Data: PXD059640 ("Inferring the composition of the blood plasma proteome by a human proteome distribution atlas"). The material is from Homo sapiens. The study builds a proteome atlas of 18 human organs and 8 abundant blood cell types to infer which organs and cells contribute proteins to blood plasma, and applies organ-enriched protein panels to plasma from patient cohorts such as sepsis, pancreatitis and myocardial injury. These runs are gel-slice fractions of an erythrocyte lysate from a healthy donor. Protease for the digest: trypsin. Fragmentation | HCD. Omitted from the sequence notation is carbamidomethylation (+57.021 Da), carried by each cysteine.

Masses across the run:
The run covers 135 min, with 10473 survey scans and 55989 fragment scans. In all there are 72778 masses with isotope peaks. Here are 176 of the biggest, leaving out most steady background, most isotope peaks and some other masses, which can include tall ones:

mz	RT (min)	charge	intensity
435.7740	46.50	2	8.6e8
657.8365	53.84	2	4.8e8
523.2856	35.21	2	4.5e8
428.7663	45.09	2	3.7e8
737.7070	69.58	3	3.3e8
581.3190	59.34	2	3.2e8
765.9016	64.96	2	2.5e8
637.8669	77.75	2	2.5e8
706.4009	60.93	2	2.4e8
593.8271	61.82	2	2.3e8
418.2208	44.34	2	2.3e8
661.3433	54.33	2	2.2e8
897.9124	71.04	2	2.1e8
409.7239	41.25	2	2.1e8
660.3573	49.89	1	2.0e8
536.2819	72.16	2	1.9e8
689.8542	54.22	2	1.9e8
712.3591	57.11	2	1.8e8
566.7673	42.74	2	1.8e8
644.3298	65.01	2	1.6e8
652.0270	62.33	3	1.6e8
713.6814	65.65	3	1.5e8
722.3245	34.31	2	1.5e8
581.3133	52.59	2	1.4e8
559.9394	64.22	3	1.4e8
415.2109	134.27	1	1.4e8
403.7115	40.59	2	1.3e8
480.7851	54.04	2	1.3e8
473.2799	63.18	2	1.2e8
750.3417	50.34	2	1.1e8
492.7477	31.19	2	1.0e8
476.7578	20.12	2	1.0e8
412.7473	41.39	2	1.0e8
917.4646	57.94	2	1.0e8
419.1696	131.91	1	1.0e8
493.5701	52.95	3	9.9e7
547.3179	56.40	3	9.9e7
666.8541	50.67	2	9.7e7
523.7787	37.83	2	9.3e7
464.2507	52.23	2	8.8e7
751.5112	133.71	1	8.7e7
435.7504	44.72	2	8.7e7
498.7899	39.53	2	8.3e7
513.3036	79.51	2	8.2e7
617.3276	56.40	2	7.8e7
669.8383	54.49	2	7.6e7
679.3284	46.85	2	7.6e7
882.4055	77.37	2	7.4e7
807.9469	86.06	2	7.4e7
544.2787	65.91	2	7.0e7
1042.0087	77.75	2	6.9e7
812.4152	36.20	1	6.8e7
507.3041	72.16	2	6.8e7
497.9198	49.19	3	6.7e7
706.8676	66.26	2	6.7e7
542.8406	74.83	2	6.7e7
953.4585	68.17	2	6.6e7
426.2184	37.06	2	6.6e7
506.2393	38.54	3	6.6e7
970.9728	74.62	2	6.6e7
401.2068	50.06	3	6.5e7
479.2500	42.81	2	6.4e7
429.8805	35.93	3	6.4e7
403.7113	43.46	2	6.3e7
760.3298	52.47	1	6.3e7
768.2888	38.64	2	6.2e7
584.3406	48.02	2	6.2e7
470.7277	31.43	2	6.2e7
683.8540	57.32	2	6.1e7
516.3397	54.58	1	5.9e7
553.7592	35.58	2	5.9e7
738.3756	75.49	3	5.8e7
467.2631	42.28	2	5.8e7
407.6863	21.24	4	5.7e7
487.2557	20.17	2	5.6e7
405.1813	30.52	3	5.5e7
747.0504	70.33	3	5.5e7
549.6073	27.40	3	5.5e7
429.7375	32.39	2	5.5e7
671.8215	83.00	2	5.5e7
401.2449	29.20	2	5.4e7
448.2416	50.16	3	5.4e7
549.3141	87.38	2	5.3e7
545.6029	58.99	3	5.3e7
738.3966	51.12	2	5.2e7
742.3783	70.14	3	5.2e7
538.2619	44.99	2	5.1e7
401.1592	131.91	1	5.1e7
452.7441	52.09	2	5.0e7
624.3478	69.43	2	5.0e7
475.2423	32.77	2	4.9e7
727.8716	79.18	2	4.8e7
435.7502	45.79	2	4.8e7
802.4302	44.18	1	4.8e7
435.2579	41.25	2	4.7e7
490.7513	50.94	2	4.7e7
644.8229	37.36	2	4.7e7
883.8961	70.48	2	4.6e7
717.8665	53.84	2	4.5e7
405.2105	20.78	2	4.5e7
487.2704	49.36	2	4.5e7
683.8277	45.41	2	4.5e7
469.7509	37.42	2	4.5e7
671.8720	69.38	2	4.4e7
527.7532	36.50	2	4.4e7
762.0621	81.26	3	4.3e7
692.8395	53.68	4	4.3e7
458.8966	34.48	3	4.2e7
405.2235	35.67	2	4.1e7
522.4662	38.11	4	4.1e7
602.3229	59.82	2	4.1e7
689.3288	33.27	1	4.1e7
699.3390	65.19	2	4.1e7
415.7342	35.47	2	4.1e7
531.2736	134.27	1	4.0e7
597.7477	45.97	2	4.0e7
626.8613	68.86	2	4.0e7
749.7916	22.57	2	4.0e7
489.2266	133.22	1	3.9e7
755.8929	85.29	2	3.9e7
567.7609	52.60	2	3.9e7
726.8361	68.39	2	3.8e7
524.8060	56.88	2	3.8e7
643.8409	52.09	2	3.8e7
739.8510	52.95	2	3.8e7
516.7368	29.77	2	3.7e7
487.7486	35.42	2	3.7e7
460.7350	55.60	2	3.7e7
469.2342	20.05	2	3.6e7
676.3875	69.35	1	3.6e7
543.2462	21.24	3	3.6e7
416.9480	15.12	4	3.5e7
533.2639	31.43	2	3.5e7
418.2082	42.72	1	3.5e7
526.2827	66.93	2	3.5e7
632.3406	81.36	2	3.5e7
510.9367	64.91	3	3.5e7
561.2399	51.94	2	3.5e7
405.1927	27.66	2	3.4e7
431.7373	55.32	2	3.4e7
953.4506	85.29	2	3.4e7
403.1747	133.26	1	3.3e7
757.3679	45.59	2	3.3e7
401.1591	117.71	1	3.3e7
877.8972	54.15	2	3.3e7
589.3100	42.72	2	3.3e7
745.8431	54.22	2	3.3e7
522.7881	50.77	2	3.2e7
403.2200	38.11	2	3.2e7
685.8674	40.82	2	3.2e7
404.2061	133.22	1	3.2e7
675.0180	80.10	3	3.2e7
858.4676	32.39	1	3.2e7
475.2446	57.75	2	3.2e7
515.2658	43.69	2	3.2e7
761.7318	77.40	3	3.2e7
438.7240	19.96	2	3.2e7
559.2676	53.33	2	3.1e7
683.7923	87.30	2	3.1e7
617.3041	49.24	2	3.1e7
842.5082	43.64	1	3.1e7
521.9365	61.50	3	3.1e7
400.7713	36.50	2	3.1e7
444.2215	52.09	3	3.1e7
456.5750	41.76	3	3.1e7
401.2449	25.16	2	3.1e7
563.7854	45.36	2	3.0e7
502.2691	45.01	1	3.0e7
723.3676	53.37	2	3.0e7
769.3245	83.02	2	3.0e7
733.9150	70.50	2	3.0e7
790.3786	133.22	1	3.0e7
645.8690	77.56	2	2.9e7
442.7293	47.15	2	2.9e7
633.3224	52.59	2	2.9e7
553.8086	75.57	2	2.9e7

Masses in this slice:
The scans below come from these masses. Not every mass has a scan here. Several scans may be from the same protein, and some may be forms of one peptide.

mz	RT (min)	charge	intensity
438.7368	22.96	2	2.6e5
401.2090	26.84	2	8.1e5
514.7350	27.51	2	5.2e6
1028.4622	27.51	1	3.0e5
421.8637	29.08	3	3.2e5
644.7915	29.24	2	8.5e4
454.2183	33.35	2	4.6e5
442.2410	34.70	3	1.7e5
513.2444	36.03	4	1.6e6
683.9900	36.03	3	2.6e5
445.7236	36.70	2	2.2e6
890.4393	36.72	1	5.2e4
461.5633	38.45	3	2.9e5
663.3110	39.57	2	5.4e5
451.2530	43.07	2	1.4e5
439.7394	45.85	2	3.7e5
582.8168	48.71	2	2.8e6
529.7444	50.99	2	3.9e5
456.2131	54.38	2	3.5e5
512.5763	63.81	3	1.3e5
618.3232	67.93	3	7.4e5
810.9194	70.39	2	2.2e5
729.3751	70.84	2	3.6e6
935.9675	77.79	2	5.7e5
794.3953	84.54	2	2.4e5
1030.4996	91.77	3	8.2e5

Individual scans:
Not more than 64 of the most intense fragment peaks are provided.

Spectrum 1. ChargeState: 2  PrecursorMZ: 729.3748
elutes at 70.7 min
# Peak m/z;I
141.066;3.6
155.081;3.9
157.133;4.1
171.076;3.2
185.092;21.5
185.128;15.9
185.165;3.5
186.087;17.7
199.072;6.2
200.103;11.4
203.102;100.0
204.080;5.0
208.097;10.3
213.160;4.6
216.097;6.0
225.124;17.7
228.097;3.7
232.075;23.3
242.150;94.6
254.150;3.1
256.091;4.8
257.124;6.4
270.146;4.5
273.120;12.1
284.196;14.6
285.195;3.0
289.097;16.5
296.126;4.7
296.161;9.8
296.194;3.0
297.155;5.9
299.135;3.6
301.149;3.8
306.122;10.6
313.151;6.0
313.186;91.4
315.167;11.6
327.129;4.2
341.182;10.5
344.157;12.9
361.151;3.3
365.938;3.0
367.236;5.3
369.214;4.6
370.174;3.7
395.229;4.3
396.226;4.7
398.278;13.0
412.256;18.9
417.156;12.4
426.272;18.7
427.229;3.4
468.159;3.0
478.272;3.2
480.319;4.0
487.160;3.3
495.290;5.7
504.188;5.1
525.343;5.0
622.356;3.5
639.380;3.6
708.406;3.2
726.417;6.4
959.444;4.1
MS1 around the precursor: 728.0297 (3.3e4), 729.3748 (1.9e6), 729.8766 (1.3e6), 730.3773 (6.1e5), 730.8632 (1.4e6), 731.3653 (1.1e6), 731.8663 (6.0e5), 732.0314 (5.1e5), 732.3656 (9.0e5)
What it could be:
* LQALVNSLCAGQSP	very high
From: Nicotinate phosphoribosyltransferase (NAPRT, Q6XQN6)
Fragment matches: 203.102 y2, 242.150 b2, 313.186 b3, 426.272 b4, 525.343 b5, 639.380 b6, 726.417 b7, 185.092 y2-H2O, 313.151 y3-H2O, 370.174 y4-H2O, 225.124 b2-NH3, 296.161 b3-NH3, 622.356 b6-NH3, 708.406 b7-H2O, 285.195 a3, 398.278 a4, 157.133 int AL-CO, 185.128 int AL, 185.165 int LV-CO, 186.087 int GQ, 200.103 int QA, 204.080 int CA-CO, 213.160 int LV, 216.097 int QS, 232.075 int CA, 257.124 int AGQ, 273.120 int GQS, 284.196 int ALV, 289.097 int CAG, 297.155 int NSL-H2O, 301.149 int VNS, 315.167 int NSL, 344.157 int AGQS, 361.151 int SLC, 412.256 int QALV, 417.156 int CAGQ

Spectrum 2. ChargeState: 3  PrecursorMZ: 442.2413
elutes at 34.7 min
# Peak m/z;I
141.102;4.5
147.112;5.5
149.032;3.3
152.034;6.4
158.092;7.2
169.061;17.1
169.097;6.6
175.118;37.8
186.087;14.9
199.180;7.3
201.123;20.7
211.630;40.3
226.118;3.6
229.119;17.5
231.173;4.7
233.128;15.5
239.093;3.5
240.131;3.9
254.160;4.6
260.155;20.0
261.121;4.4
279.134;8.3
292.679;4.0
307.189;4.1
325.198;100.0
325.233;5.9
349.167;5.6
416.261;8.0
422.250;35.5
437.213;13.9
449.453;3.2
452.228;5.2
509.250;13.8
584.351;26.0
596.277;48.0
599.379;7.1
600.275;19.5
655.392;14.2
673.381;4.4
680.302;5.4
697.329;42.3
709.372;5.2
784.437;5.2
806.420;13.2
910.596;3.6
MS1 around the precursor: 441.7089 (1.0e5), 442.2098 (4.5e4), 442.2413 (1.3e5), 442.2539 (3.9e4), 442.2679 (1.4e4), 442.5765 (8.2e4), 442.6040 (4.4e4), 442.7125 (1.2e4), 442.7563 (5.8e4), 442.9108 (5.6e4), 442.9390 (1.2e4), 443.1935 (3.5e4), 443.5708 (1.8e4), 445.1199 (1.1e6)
What it could be:
* RPAPPPISGGGYR	very high
From: Fibrinogen beta chain (FGB, P02675)
Fragment matches: 175.118 y1, 452.228 y4, 509.250 y5, 596.277 y6, 806.420 y8, 254.160 b2, 325.198 b3, 422.250 b4, 211.630 b4++, 260.155 b5++, 158.092 y1-NH3, 307.189 b3-H2O, 141.102 int PA-CO, 169.097 int PA, 201.123 int IS

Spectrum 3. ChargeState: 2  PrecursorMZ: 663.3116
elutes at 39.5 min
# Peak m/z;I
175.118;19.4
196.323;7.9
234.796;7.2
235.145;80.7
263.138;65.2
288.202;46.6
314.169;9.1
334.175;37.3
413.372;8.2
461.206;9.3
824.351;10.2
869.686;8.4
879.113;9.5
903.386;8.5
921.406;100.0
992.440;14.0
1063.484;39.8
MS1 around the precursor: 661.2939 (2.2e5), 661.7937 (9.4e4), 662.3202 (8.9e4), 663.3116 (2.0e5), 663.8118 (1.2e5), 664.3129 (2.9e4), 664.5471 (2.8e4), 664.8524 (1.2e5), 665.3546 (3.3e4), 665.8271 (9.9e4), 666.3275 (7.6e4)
What it could be:
* YVAAPSSSCDLR	very high
From: Methylthioribose-1-phosphate isomerase (MRI1, Q9BV20)
Fragment matches: 175.118 y1, 288.202 y2, 824.351 y7, 921.406 y8, 461.206 y8++, 992.440 y9, 1063.484 y10, 263.138 b2, 334.175 b3, 903.386 y8-H2O, 235.145 a2

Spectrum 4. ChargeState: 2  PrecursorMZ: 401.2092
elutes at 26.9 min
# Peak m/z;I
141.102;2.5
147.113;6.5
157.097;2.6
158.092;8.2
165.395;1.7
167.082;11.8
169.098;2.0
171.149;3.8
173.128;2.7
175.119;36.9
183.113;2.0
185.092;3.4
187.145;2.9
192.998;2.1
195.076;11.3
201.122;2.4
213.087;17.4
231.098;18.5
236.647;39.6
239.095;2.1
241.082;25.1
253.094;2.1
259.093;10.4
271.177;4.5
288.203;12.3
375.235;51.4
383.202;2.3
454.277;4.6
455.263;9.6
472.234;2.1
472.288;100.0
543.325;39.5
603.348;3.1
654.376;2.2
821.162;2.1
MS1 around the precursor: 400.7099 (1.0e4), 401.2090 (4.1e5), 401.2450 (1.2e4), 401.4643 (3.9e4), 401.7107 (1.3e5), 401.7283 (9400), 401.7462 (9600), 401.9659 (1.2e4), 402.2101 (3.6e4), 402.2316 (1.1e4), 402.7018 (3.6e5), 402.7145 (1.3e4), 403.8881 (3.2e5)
What it could be:
* EEAPSLR	very high
From: Fibrinogen beta chain (FGB, P02675)
Fragment matches: 175.119 y1, 288.203 y2, 375.235 y3, 472.288 y4, 236.647 y4++, 543.325 y5, 259.093 b2, 158.092 y1-NH3, 271.177 y2-NH3, 454.277 y4-H2O, 455.263 y4-NH3, 241.082 b2-H2O, 231.098 a2, 141.102 int AP-CO, 157.097 int PS-CO, 167.082 int PS-H2O, 169.098 int AP, 173.128 int SL-CO, 183.113 int SL-H2O, 185.092 int PS, 201.122 int SL

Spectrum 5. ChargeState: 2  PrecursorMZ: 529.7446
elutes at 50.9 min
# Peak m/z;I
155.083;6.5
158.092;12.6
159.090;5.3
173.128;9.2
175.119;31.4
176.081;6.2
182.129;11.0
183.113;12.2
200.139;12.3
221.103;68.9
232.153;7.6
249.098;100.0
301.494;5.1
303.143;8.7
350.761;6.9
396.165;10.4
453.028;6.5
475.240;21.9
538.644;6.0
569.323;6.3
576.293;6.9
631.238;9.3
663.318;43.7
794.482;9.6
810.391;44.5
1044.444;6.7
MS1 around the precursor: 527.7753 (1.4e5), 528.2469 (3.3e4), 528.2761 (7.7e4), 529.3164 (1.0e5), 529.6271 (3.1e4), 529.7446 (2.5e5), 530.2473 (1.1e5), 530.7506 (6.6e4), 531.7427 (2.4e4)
What it could be:
* (-17.03)-QHFSTGGWR	very high
From: (E3-independent) E2 ubiquitin-conjugating enzyme (UBE2O, Q9C0C9)
Fragment matches: 175.119 y1, 475.240 y4, 576.293 y5, 663.318 y6, 810.391 y7, 249.098 b2, 396.165 b3, 158.092 y1-NH3, 221.103 a2, 159.090 immonium W

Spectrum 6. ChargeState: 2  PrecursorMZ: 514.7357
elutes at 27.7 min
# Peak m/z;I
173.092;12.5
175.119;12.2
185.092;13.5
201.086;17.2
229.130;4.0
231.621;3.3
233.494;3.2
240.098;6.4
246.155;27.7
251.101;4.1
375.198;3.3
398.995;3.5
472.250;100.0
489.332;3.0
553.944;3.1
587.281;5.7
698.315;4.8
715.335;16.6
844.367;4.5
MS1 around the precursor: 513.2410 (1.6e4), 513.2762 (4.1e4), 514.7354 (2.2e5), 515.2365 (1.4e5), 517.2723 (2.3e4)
What it could be:
* (+42.01)-AAEQDPEAR	very high
From: Nicotinate phosphoribosyltransferase (NAPRT, Q6XQN6)
Fragment matches: 175.119 y1, 246.155 y2, 375.198 y3, 472.250 y4, 587.281 y5, 715.335 y6, 185.092 b2, 229.130 y2-NH3, 698.315 y6-NH3, 173.092 int AE-CO, 201.086 int AE

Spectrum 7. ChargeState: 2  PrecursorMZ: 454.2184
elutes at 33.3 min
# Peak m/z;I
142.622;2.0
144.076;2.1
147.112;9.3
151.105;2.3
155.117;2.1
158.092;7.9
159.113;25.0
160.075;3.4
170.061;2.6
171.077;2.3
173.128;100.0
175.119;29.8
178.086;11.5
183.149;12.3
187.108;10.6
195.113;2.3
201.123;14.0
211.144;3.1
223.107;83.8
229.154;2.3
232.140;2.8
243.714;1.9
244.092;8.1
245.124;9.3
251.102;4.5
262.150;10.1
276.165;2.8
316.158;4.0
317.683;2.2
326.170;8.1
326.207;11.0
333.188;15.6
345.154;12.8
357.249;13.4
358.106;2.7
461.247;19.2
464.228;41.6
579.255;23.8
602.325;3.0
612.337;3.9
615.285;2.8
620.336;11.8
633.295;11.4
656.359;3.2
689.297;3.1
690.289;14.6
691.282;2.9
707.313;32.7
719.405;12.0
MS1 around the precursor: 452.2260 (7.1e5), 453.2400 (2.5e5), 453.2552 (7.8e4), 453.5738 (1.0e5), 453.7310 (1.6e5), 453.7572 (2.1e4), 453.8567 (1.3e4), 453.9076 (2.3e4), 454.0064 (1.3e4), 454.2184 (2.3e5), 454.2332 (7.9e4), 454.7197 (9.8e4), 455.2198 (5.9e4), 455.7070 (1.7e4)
What it could be:
* SLQDMASR	very high
From: COP9 signalosome complex subunit 3 (COPS3, Q9UNS2)
Fragment matches: 175.119 y1, 262.150 y2, 333.188 y3, 464.228 y4, 579.255 y5, 707.313 y6, 201.123 b2, 158.092 y1-NH3, 245.124 y2-NH3, 316.158 y3-NH3, 689.297 y6-H2O, 690.289 y6-NH3, 345.154 y6-H2O++, 173.128 a2, 244.092 int QD

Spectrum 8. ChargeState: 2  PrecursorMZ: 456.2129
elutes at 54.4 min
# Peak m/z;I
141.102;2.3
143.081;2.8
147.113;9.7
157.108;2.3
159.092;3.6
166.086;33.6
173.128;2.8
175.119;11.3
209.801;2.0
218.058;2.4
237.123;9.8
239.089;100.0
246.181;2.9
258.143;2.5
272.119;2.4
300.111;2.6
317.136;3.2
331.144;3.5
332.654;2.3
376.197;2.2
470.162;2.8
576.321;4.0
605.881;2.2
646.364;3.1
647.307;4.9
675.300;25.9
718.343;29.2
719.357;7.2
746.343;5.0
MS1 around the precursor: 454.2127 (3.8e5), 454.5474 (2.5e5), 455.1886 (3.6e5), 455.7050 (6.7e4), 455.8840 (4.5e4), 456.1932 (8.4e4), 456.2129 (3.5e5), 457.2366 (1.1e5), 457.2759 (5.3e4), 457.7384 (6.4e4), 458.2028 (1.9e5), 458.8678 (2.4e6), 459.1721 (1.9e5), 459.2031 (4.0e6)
What it could be:
* RCPFGGAF	low
From: Nicotinate phosphoribosyltransferase (NAPRT, Q6XQN6), if the peptide is right
Fragment matches: 166.086 y1, 237.123 y2, 317.136 b2, 675.300 b6, 746.343 b7, 300.111 b2-NH3, 647.307 a6, 718.343 a7

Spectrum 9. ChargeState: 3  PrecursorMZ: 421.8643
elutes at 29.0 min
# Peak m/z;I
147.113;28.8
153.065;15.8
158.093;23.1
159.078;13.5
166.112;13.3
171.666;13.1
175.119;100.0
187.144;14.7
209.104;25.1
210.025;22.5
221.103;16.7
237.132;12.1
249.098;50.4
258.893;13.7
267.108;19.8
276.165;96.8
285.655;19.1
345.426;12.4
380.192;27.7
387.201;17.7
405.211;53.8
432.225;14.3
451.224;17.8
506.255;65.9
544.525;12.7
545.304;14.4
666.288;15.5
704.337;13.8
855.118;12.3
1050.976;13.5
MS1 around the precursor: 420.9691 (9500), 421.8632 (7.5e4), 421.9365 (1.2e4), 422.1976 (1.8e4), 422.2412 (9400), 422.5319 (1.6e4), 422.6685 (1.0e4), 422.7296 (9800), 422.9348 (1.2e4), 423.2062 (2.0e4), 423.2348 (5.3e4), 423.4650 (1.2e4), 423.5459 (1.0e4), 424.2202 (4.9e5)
What it could be:
* LEHAFCTETR	very high
From: Methylthioribose-1-phosphate isomerase (MRI1, Q9BV20)
Fragment matches: 175.119 y1, 276.165 y2, 405.211 y3, 506.255 y4, 666.288 y5, 380.192 b3, 451.224 b4, 158.093 y1-NH3, 387.201 y3-H2O, 209.104 int HA, 249.098 int EH-H2O, 267.108 int EH

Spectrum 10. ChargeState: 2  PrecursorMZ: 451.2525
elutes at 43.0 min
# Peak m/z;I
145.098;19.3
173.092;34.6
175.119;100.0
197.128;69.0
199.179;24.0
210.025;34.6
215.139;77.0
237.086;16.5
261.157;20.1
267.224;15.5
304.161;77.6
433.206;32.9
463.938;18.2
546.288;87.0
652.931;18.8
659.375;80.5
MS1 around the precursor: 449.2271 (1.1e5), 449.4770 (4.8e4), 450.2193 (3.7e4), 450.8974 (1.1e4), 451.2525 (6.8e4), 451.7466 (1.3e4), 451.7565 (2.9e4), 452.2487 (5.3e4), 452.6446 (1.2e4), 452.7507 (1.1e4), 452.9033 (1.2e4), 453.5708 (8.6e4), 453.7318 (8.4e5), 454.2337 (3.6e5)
What it could be:
* EIIIEER	very high
From: Methylthioribose-1-phosphate isomerase (MRI1, Q9BV20)
Fragment matches: 175.119 y1, 304.161 y2, 433.206 y3, 546.288 y4, 659.375 y5, 215.139 a2

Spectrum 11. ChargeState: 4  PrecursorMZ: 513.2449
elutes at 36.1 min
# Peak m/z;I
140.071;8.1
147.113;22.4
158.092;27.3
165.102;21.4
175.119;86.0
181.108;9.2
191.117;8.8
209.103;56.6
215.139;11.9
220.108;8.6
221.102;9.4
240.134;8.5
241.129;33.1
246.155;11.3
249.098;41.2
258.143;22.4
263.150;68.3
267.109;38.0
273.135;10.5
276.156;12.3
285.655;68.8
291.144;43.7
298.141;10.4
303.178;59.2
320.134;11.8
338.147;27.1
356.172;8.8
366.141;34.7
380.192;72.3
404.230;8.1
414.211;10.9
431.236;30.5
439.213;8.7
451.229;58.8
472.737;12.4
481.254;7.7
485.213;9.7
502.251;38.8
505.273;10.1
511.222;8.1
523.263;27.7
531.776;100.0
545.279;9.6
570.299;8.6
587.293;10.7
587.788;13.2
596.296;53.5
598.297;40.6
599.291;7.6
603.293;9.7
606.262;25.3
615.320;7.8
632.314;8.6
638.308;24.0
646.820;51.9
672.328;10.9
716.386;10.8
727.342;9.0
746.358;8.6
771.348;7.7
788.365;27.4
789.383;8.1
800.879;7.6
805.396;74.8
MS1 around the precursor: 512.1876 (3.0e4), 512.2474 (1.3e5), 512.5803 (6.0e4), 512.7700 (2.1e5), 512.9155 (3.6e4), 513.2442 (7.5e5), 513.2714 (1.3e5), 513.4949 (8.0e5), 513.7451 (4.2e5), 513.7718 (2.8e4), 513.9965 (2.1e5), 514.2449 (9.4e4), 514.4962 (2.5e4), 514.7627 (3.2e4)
Relative to scan 9, the neutral mass is about 786.38 Da heavier. The peaks in common include scan 9's b3, b4 and y1.
What it could be:
* LEHAFCTETRPYNQGAR	very high
From: Methylthioribose-1-phosphate isomerase (MRI1, Q9BV20)
Fragment matches: 175.119 y1, 246.155 y2, 303.178 y3, 431.236 y4, 545.279 y5, 805.396 y7, 481.254 y8++, 531.776 y9++, 596.296 y10++, 646.820 y11++, 380.192 b3, 451.229 b4, 598.297 b5, 158.092 y1-NH3, 414.211 y4-NH3, 788.365 y7-NH3, 472.737 y8-NH3++, 523.263 y9-NH3++, 587.293 y10-H2O++, 587.788 y10-NH3++, 638.308 y11-NH3++, 215.139 a2, 181.108 int HA-CO, 209.103 int HA, 249.098 int EH-H2O, 267.109 int EH, 320.134 int EHA-H2O, 338.147 int EHA, 356.172 int HAF, 485.213 int EHAF

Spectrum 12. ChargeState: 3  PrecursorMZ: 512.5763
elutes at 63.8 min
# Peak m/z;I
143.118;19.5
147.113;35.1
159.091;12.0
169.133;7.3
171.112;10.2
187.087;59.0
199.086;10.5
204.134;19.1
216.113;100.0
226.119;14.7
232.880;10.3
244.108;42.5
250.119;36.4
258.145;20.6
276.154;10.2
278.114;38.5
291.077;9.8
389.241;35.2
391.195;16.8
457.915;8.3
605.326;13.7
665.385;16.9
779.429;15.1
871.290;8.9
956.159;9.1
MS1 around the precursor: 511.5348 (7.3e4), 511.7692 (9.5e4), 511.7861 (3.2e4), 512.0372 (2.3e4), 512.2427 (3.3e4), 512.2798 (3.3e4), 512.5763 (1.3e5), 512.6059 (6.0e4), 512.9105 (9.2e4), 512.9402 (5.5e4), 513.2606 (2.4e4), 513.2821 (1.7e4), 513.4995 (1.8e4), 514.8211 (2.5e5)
What it could be: no peptide assigned

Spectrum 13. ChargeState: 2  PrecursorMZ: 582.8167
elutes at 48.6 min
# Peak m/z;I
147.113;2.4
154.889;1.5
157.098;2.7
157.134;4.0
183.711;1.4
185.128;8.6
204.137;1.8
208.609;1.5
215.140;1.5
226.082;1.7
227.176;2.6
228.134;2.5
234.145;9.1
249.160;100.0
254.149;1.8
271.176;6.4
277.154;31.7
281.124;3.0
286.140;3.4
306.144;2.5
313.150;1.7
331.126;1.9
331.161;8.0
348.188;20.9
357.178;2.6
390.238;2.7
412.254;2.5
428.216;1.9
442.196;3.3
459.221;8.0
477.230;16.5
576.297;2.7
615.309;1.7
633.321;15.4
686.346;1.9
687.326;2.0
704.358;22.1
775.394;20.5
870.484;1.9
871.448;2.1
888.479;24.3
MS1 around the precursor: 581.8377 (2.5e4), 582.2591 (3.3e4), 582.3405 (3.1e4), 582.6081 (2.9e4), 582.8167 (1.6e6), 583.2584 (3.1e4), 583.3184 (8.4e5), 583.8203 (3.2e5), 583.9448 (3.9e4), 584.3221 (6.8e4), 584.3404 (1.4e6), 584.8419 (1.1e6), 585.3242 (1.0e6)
What it could be:
* IYIEANSGAVK	very low
* IYIAENSGAVK	very low
The order of two neighbouring residues is in doubt.
From: RuvB-like 1 (RUVBL1, Q9Y265), if the peptide is right
Fragment matches (top candidate): 147.113 y1, 775.394 y8, 888.479 y9, 277.154 b2, 390.238 b3, 704.358 b6, 871.448 y9-NH3, 686.346 b6-H2O, 249.160 a2, 228.134 int GAV, 428.216 int IEAN, 477.230 int YIEA

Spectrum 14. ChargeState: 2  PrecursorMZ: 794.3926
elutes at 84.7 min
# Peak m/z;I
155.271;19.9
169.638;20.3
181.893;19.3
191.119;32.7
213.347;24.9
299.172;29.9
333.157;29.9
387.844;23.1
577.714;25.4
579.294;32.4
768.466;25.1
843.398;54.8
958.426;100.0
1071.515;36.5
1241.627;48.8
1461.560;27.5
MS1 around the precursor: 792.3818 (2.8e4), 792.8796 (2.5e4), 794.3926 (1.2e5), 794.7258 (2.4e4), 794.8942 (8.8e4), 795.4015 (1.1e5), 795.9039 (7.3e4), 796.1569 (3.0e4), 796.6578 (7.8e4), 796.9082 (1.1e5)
What it could be:
* AFQGLLDTYSVW(+31.99)R	very low
From: Nicotinate phosphoribosyltransferase (NAPRT, Q6XQN6), if the peptide is right
Fragment matches: 579.294 y4, 843.398 y6, 958.426 y7, 1071.515 y8, 1241.627 y10, 191.119 a2, 299.172 int QGL, 333.157 int FQG

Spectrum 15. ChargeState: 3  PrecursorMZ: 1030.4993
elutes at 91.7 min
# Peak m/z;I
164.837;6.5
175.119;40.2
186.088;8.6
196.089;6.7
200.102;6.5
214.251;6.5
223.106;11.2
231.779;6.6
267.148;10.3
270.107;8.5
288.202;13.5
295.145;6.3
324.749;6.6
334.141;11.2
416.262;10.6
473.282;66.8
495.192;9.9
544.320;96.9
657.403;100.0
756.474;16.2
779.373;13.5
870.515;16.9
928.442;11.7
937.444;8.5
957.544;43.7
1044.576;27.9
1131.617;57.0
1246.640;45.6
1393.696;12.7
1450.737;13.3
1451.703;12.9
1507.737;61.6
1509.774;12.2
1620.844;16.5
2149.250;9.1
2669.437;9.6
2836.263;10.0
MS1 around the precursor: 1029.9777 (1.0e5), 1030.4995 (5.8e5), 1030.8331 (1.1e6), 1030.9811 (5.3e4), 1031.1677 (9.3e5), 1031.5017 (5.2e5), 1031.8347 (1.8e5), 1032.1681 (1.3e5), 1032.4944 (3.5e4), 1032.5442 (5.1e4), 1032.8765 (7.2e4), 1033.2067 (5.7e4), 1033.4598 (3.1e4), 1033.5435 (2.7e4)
What it could be:
* AQGPDGGLTASTYSYLGGFDSSSNVLAGQLR	very high
From: Nicotinate phosphoribosyltransferase (NAPRT, Q6XQN6)
Fragment matches: 175.119 y1, 288.202 y2, 416.262 y3, 473.282 y4, 544.320 y5, 657.403 y6, 756.474 y7, 870.515 y8, 957.544 y9, 1044.576 y10, 1131.617 y11, 1246.640 y12, 1393.696 y13, 1450.737 y14, 1507.737 y15, 1620.844 y16, 200.102 b2, 779.373 b9-H2O, 937.444 b11-H2O, 186.088 int QG, 270.107 int GPD

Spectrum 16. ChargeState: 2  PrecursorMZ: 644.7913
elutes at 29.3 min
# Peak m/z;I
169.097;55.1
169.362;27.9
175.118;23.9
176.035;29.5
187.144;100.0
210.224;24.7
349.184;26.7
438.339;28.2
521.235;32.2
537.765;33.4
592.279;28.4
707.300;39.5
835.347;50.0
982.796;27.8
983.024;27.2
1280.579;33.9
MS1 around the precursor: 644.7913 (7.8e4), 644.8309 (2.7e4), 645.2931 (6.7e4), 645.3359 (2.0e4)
What it could be:
* GDPALQDAGDSSR	very high
From: Glycophorin-C (GYPC, P04921)
Fragment matches: 175.118 y1, 349.184 y3, 521.235 y5, 592.279 y6, 707.300 y7, 835.347 y8

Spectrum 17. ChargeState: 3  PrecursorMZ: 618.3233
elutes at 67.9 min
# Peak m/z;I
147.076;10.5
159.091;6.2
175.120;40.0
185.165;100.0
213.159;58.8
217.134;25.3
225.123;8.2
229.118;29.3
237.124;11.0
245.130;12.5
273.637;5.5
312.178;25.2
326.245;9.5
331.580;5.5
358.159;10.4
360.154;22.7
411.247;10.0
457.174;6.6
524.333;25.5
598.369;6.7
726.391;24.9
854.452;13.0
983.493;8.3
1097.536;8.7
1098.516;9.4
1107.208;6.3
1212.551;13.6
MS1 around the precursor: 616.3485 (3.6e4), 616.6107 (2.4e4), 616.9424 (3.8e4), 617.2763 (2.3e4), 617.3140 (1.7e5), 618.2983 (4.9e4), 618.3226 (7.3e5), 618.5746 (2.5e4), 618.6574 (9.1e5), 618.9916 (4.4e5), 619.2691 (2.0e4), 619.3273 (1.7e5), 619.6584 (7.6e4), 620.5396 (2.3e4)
What it could be:
* VILAPFDNEQSDLVHR	very high
From: 26S proteasome non-ATPase regulatory subunit 12 (PSMD12, O00232)
Fragment matches: 175.120 y1, 312.178 y2, 411.247 y3, 524.333 y4, 726.391 y6, 854.452 y7, 983.493 y8, 1097.536 y9, 1212.551 y10, 213.159 b2, 326.245 b3, 185.165 a2, 217.134 int PF-CO, 229.118 int DL, 245.130 int PF, 360.154 int PFD

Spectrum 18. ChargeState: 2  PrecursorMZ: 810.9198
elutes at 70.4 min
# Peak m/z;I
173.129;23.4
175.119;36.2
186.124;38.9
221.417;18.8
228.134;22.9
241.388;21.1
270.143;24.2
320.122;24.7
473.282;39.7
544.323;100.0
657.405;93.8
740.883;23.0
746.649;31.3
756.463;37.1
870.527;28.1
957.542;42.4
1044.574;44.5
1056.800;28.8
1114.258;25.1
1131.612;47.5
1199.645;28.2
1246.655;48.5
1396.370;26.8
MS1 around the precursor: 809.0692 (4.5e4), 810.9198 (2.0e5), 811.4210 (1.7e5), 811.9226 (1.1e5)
Relative to scan 15, this peptide measures about 1468.65 Da lighter. The peaks in common include scan 15's y5, y6, y7, y8, y9, y10, y11 and y12.
What it could be:
* LGGFDSSSNVLAGQLR	very high
From: Nicotinate phosphoribosyltransferase (NAPRT, Q6XQN6)
Fragment matches: 175.119 y1, 473.282 y4, 544.323 y5, 657.405 y6, 756.463 y7, 870.527 y8, 957.542 y9, 1044.574 y10, 1131.612 y11, 1246.655 y12, 228.134 b3, 320.122 int GFD

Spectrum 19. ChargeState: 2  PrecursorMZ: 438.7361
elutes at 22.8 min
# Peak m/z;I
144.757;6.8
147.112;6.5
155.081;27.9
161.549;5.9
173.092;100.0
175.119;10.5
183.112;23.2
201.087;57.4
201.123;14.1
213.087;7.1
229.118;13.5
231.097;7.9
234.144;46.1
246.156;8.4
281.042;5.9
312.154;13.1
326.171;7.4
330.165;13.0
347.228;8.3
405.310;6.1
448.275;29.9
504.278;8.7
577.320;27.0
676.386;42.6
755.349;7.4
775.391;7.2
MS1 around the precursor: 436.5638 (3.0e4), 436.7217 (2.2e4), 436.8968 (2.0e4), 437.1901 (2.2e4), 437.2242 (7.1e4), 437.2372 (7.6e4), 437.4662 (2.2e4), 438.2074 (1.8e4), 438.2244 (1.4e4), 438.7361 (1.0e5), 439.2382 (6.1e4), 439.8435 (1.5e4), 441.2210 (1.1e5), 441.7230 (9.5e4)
What it could be:
* AEVETISK	very high
From: Gasdermin-D (GSDMD, P57764)
Fragment matches: 147.112 y1, 234.144 y2, 347.228 y3, 448.275 y4, 577.320 y5, 676.386 y6, 201.087 b2, 173.092 a2, 183.112 int IS-H2O, 201.123 int IS, 213.087 int ET-H2O, 229.118 int EV, 231.097 int ET, 312.154 int VET-H2O, 330.165 int VET

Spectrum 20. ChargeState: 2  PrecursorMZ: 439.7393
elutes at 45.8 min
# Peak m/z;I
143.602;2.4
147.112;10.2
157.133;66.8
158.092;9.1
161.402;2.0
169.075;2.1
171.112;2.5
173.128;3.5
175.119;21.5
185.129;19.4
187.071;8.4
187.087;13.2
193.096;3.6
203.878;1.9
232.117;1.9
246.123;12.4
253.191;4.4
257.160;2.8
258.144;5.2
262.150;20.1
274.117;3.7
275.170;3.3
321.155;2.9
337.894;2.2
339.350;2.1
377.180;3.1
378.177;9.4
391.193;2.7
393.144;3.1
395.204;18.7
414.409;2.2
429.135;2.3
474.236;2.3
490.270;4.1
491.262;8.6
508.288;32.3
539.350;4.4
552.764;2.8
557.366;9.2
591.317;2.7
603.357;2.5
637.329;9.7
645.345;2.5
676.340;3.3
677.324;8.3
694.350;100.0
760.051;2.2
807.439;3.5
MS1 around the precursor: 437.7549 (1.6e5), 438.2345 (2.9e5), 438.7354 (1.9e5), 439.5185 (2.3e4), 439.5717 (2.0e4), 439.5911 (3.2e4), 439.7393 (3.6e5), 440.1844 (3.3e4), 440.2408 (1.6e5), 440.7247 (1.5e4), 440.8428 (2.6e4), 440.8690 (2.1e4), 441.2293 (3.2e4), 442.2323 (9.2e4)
What it could be:
* ALGELGYR	very high
From: Nicotinate phosphoribosyltransferase (NAPRT, Q6XQN6)
Fragment matches: 175.119 y1, 395.204 y3, 508.288 y4, 637.329 y5, 694.350 y6, 807.439 y7, 185.129 b2, 158.092 y1-NH3, 321.155 y2-NH3, 378.177 y3-NH3, 491.262 y4-NH3, 676.340 y6-H2O, 677.324 y6-NH3, 157.133 a2, 171.112 int LG, 187.071 int GE

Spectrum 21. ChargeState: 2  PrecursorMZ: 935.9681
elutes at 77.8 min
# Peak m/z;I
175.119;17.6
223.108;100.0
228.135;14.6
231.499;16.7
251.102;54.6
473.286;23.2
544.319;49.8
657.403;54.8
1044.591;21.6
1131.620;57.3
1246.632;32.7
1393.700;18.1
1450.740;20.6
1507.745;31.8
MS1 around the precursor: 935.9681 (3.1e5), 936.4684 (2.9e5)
Compared with scan 18, this peptide measures about 250.10 Da heavier. The peaks in common include that scan's y1, y4, y5, y6, y10, y11 and y12.
What it could be:
* SYLGGFDSSSNVLAGQLR	very high
From: Nicotinate phosphoribosyltransferase (NAPRT, Q6XQN6)
Fragment matches: 175.119 y1, 473.286 y4, 544.319 y5, 657.403 y6, 1044.591 y10, 1131.620 y11, 1246.632 y12, 1393.700 y13, 1450.740 y14, 1507.745 y15, 251.102 b2, 223.108 a2, 228.135 int LGG

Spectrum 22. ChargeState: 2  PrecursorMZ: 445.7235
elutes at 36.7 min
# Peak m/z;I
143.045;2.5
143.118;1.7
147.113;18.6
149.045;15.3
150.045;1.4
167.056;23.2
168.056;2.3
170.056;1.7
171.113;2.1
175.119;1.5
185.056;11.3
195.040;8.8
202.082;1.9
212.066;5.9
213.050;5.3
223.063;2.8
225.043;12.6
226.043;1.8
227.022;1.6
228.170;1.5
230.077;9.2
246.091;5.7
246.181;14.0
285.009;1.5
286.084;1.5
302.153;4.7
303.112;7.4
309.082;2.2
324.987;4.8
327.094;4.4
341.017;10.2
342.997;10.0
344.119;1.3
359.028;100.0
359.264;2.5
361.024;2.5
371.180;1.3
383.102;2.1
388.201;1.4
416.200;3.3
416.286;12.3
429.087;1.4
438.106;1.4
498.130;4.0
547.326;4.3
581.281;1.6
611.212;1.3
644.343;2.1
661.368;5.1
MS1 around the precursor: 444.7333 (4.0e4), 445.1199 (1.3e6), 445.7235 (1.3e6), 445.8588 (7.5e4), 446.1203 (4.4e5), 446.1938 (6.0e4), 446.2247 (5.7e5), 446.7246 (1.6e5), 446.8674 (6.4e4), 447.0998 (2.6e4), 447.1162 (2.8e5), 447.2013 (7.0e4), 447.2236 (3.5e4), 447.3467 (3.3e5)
What it could be:
* DNNMGLVK	very high
From: COP9 signalosome complex subunit 3 (COPS3, Q9UNS2)
Fragment matches: 147.113 y1, 246.181 y2, 359.264 y3, 416.286 y4, 547.326 y5, 661.368 y6, 230.077 b2, 344.119 b3, 228.170 y2-H2O, 644.343 y6-NH3, 212.066 b2-H2O, 213.050 b2-NH3, 327.094 b3-NH3, 202.082 a2, 302.153 int MGL, 303.112 int NMG

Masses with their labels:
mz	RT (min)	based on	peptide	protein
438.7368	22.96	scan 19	AEVETISK	GSDMD
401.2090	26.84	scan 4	EEAPSLR	FGB
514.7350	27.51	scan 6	(+42.01)-AAEQDPEAR	NAPRT
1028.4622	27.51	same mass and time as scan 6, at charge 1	(+42.01)-AAEQDPEAR	NAPRT
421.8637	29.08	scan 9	LEHAFCTETR	MRI1
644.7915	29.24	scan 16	GDPALQDAGDSSR	GYPC
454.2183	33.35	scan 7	SLQDMASR	COPS3
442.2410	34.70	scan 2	RPAPPPISGGGYR	FGB
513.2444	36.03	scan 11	LEHAFCTETRPYNQGAR	MRI1
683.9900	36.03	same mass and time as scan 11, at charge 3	LEHAFCTETRPYNQGAR	MRI1
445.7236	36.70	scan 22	DNNMGLVK	COPS3
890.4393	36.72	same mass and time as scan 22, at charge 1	DNNMGLVK	COPS3
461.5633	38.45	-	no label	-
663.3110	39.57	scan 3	YVAAPSSSCDLR	MRI1
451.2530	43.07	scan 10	EIIIEER	MRI1
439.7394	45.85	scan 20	ALGELGYR	NAPRT
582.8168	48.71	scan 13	IYIEANSGAVK (only a guess)	RUVBL1, if the peptide is right
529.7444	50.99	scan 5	(-17.03)-QHFSTGGWR	UBE2O
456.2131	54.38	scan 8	RCPFGGAF (only a guess)	NAPRT, if the peptide is right
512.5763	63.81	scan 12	no label	-
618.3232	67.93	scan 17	VILAPFDNEQSDLVHR	PSMD12
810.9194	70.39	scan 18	LGGFDSSSNVLAGQLR	NAPRT
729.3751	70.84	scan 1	LQALVNSLCAGQSP	NAPRT
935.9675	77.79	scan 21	SYLGGFDSSSNVLAGQLR	NAPRT
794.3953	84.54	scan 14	AFQGLLDTYSVW(+31.99)R (only a guess)	NAPRT, if the peptide is right
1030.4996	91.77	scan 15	AQGPDGGLTASTYSYLGGFDSSSNVLAGQLR	NAPRT

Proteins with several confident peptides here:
- Scans 1, 6, 15, 18, 20 and 21: 6 peptides of Nicotinate phosphoribosyltransferase (NAPRT, Q6XQN6). These scans cover residues 2-10, 173-203, 306-313 and 525-538 of its 538 residues. Scans 8 and 14 may belong here too.
- Scans 2 and 4: 2 peptides of Fibrinogen beta chain (FGB, P02675). These scans cover residues 54-72 of its 491 residues.
- Scans 3, 9, 10 and 11: 4 peptides of Methylthioribose-1-phosphate isomerase (MRI1, Q9BV20). These scans cover residues 194-210, 277-288 and 294-300 of its 369 residues.
- Scans 7 and 22: 2 peptides of COP9 signalosome complex subunit 3 (COPS3, Q9UNS2). These scans cover residues 289-296 and 318-325 of its 423 residues.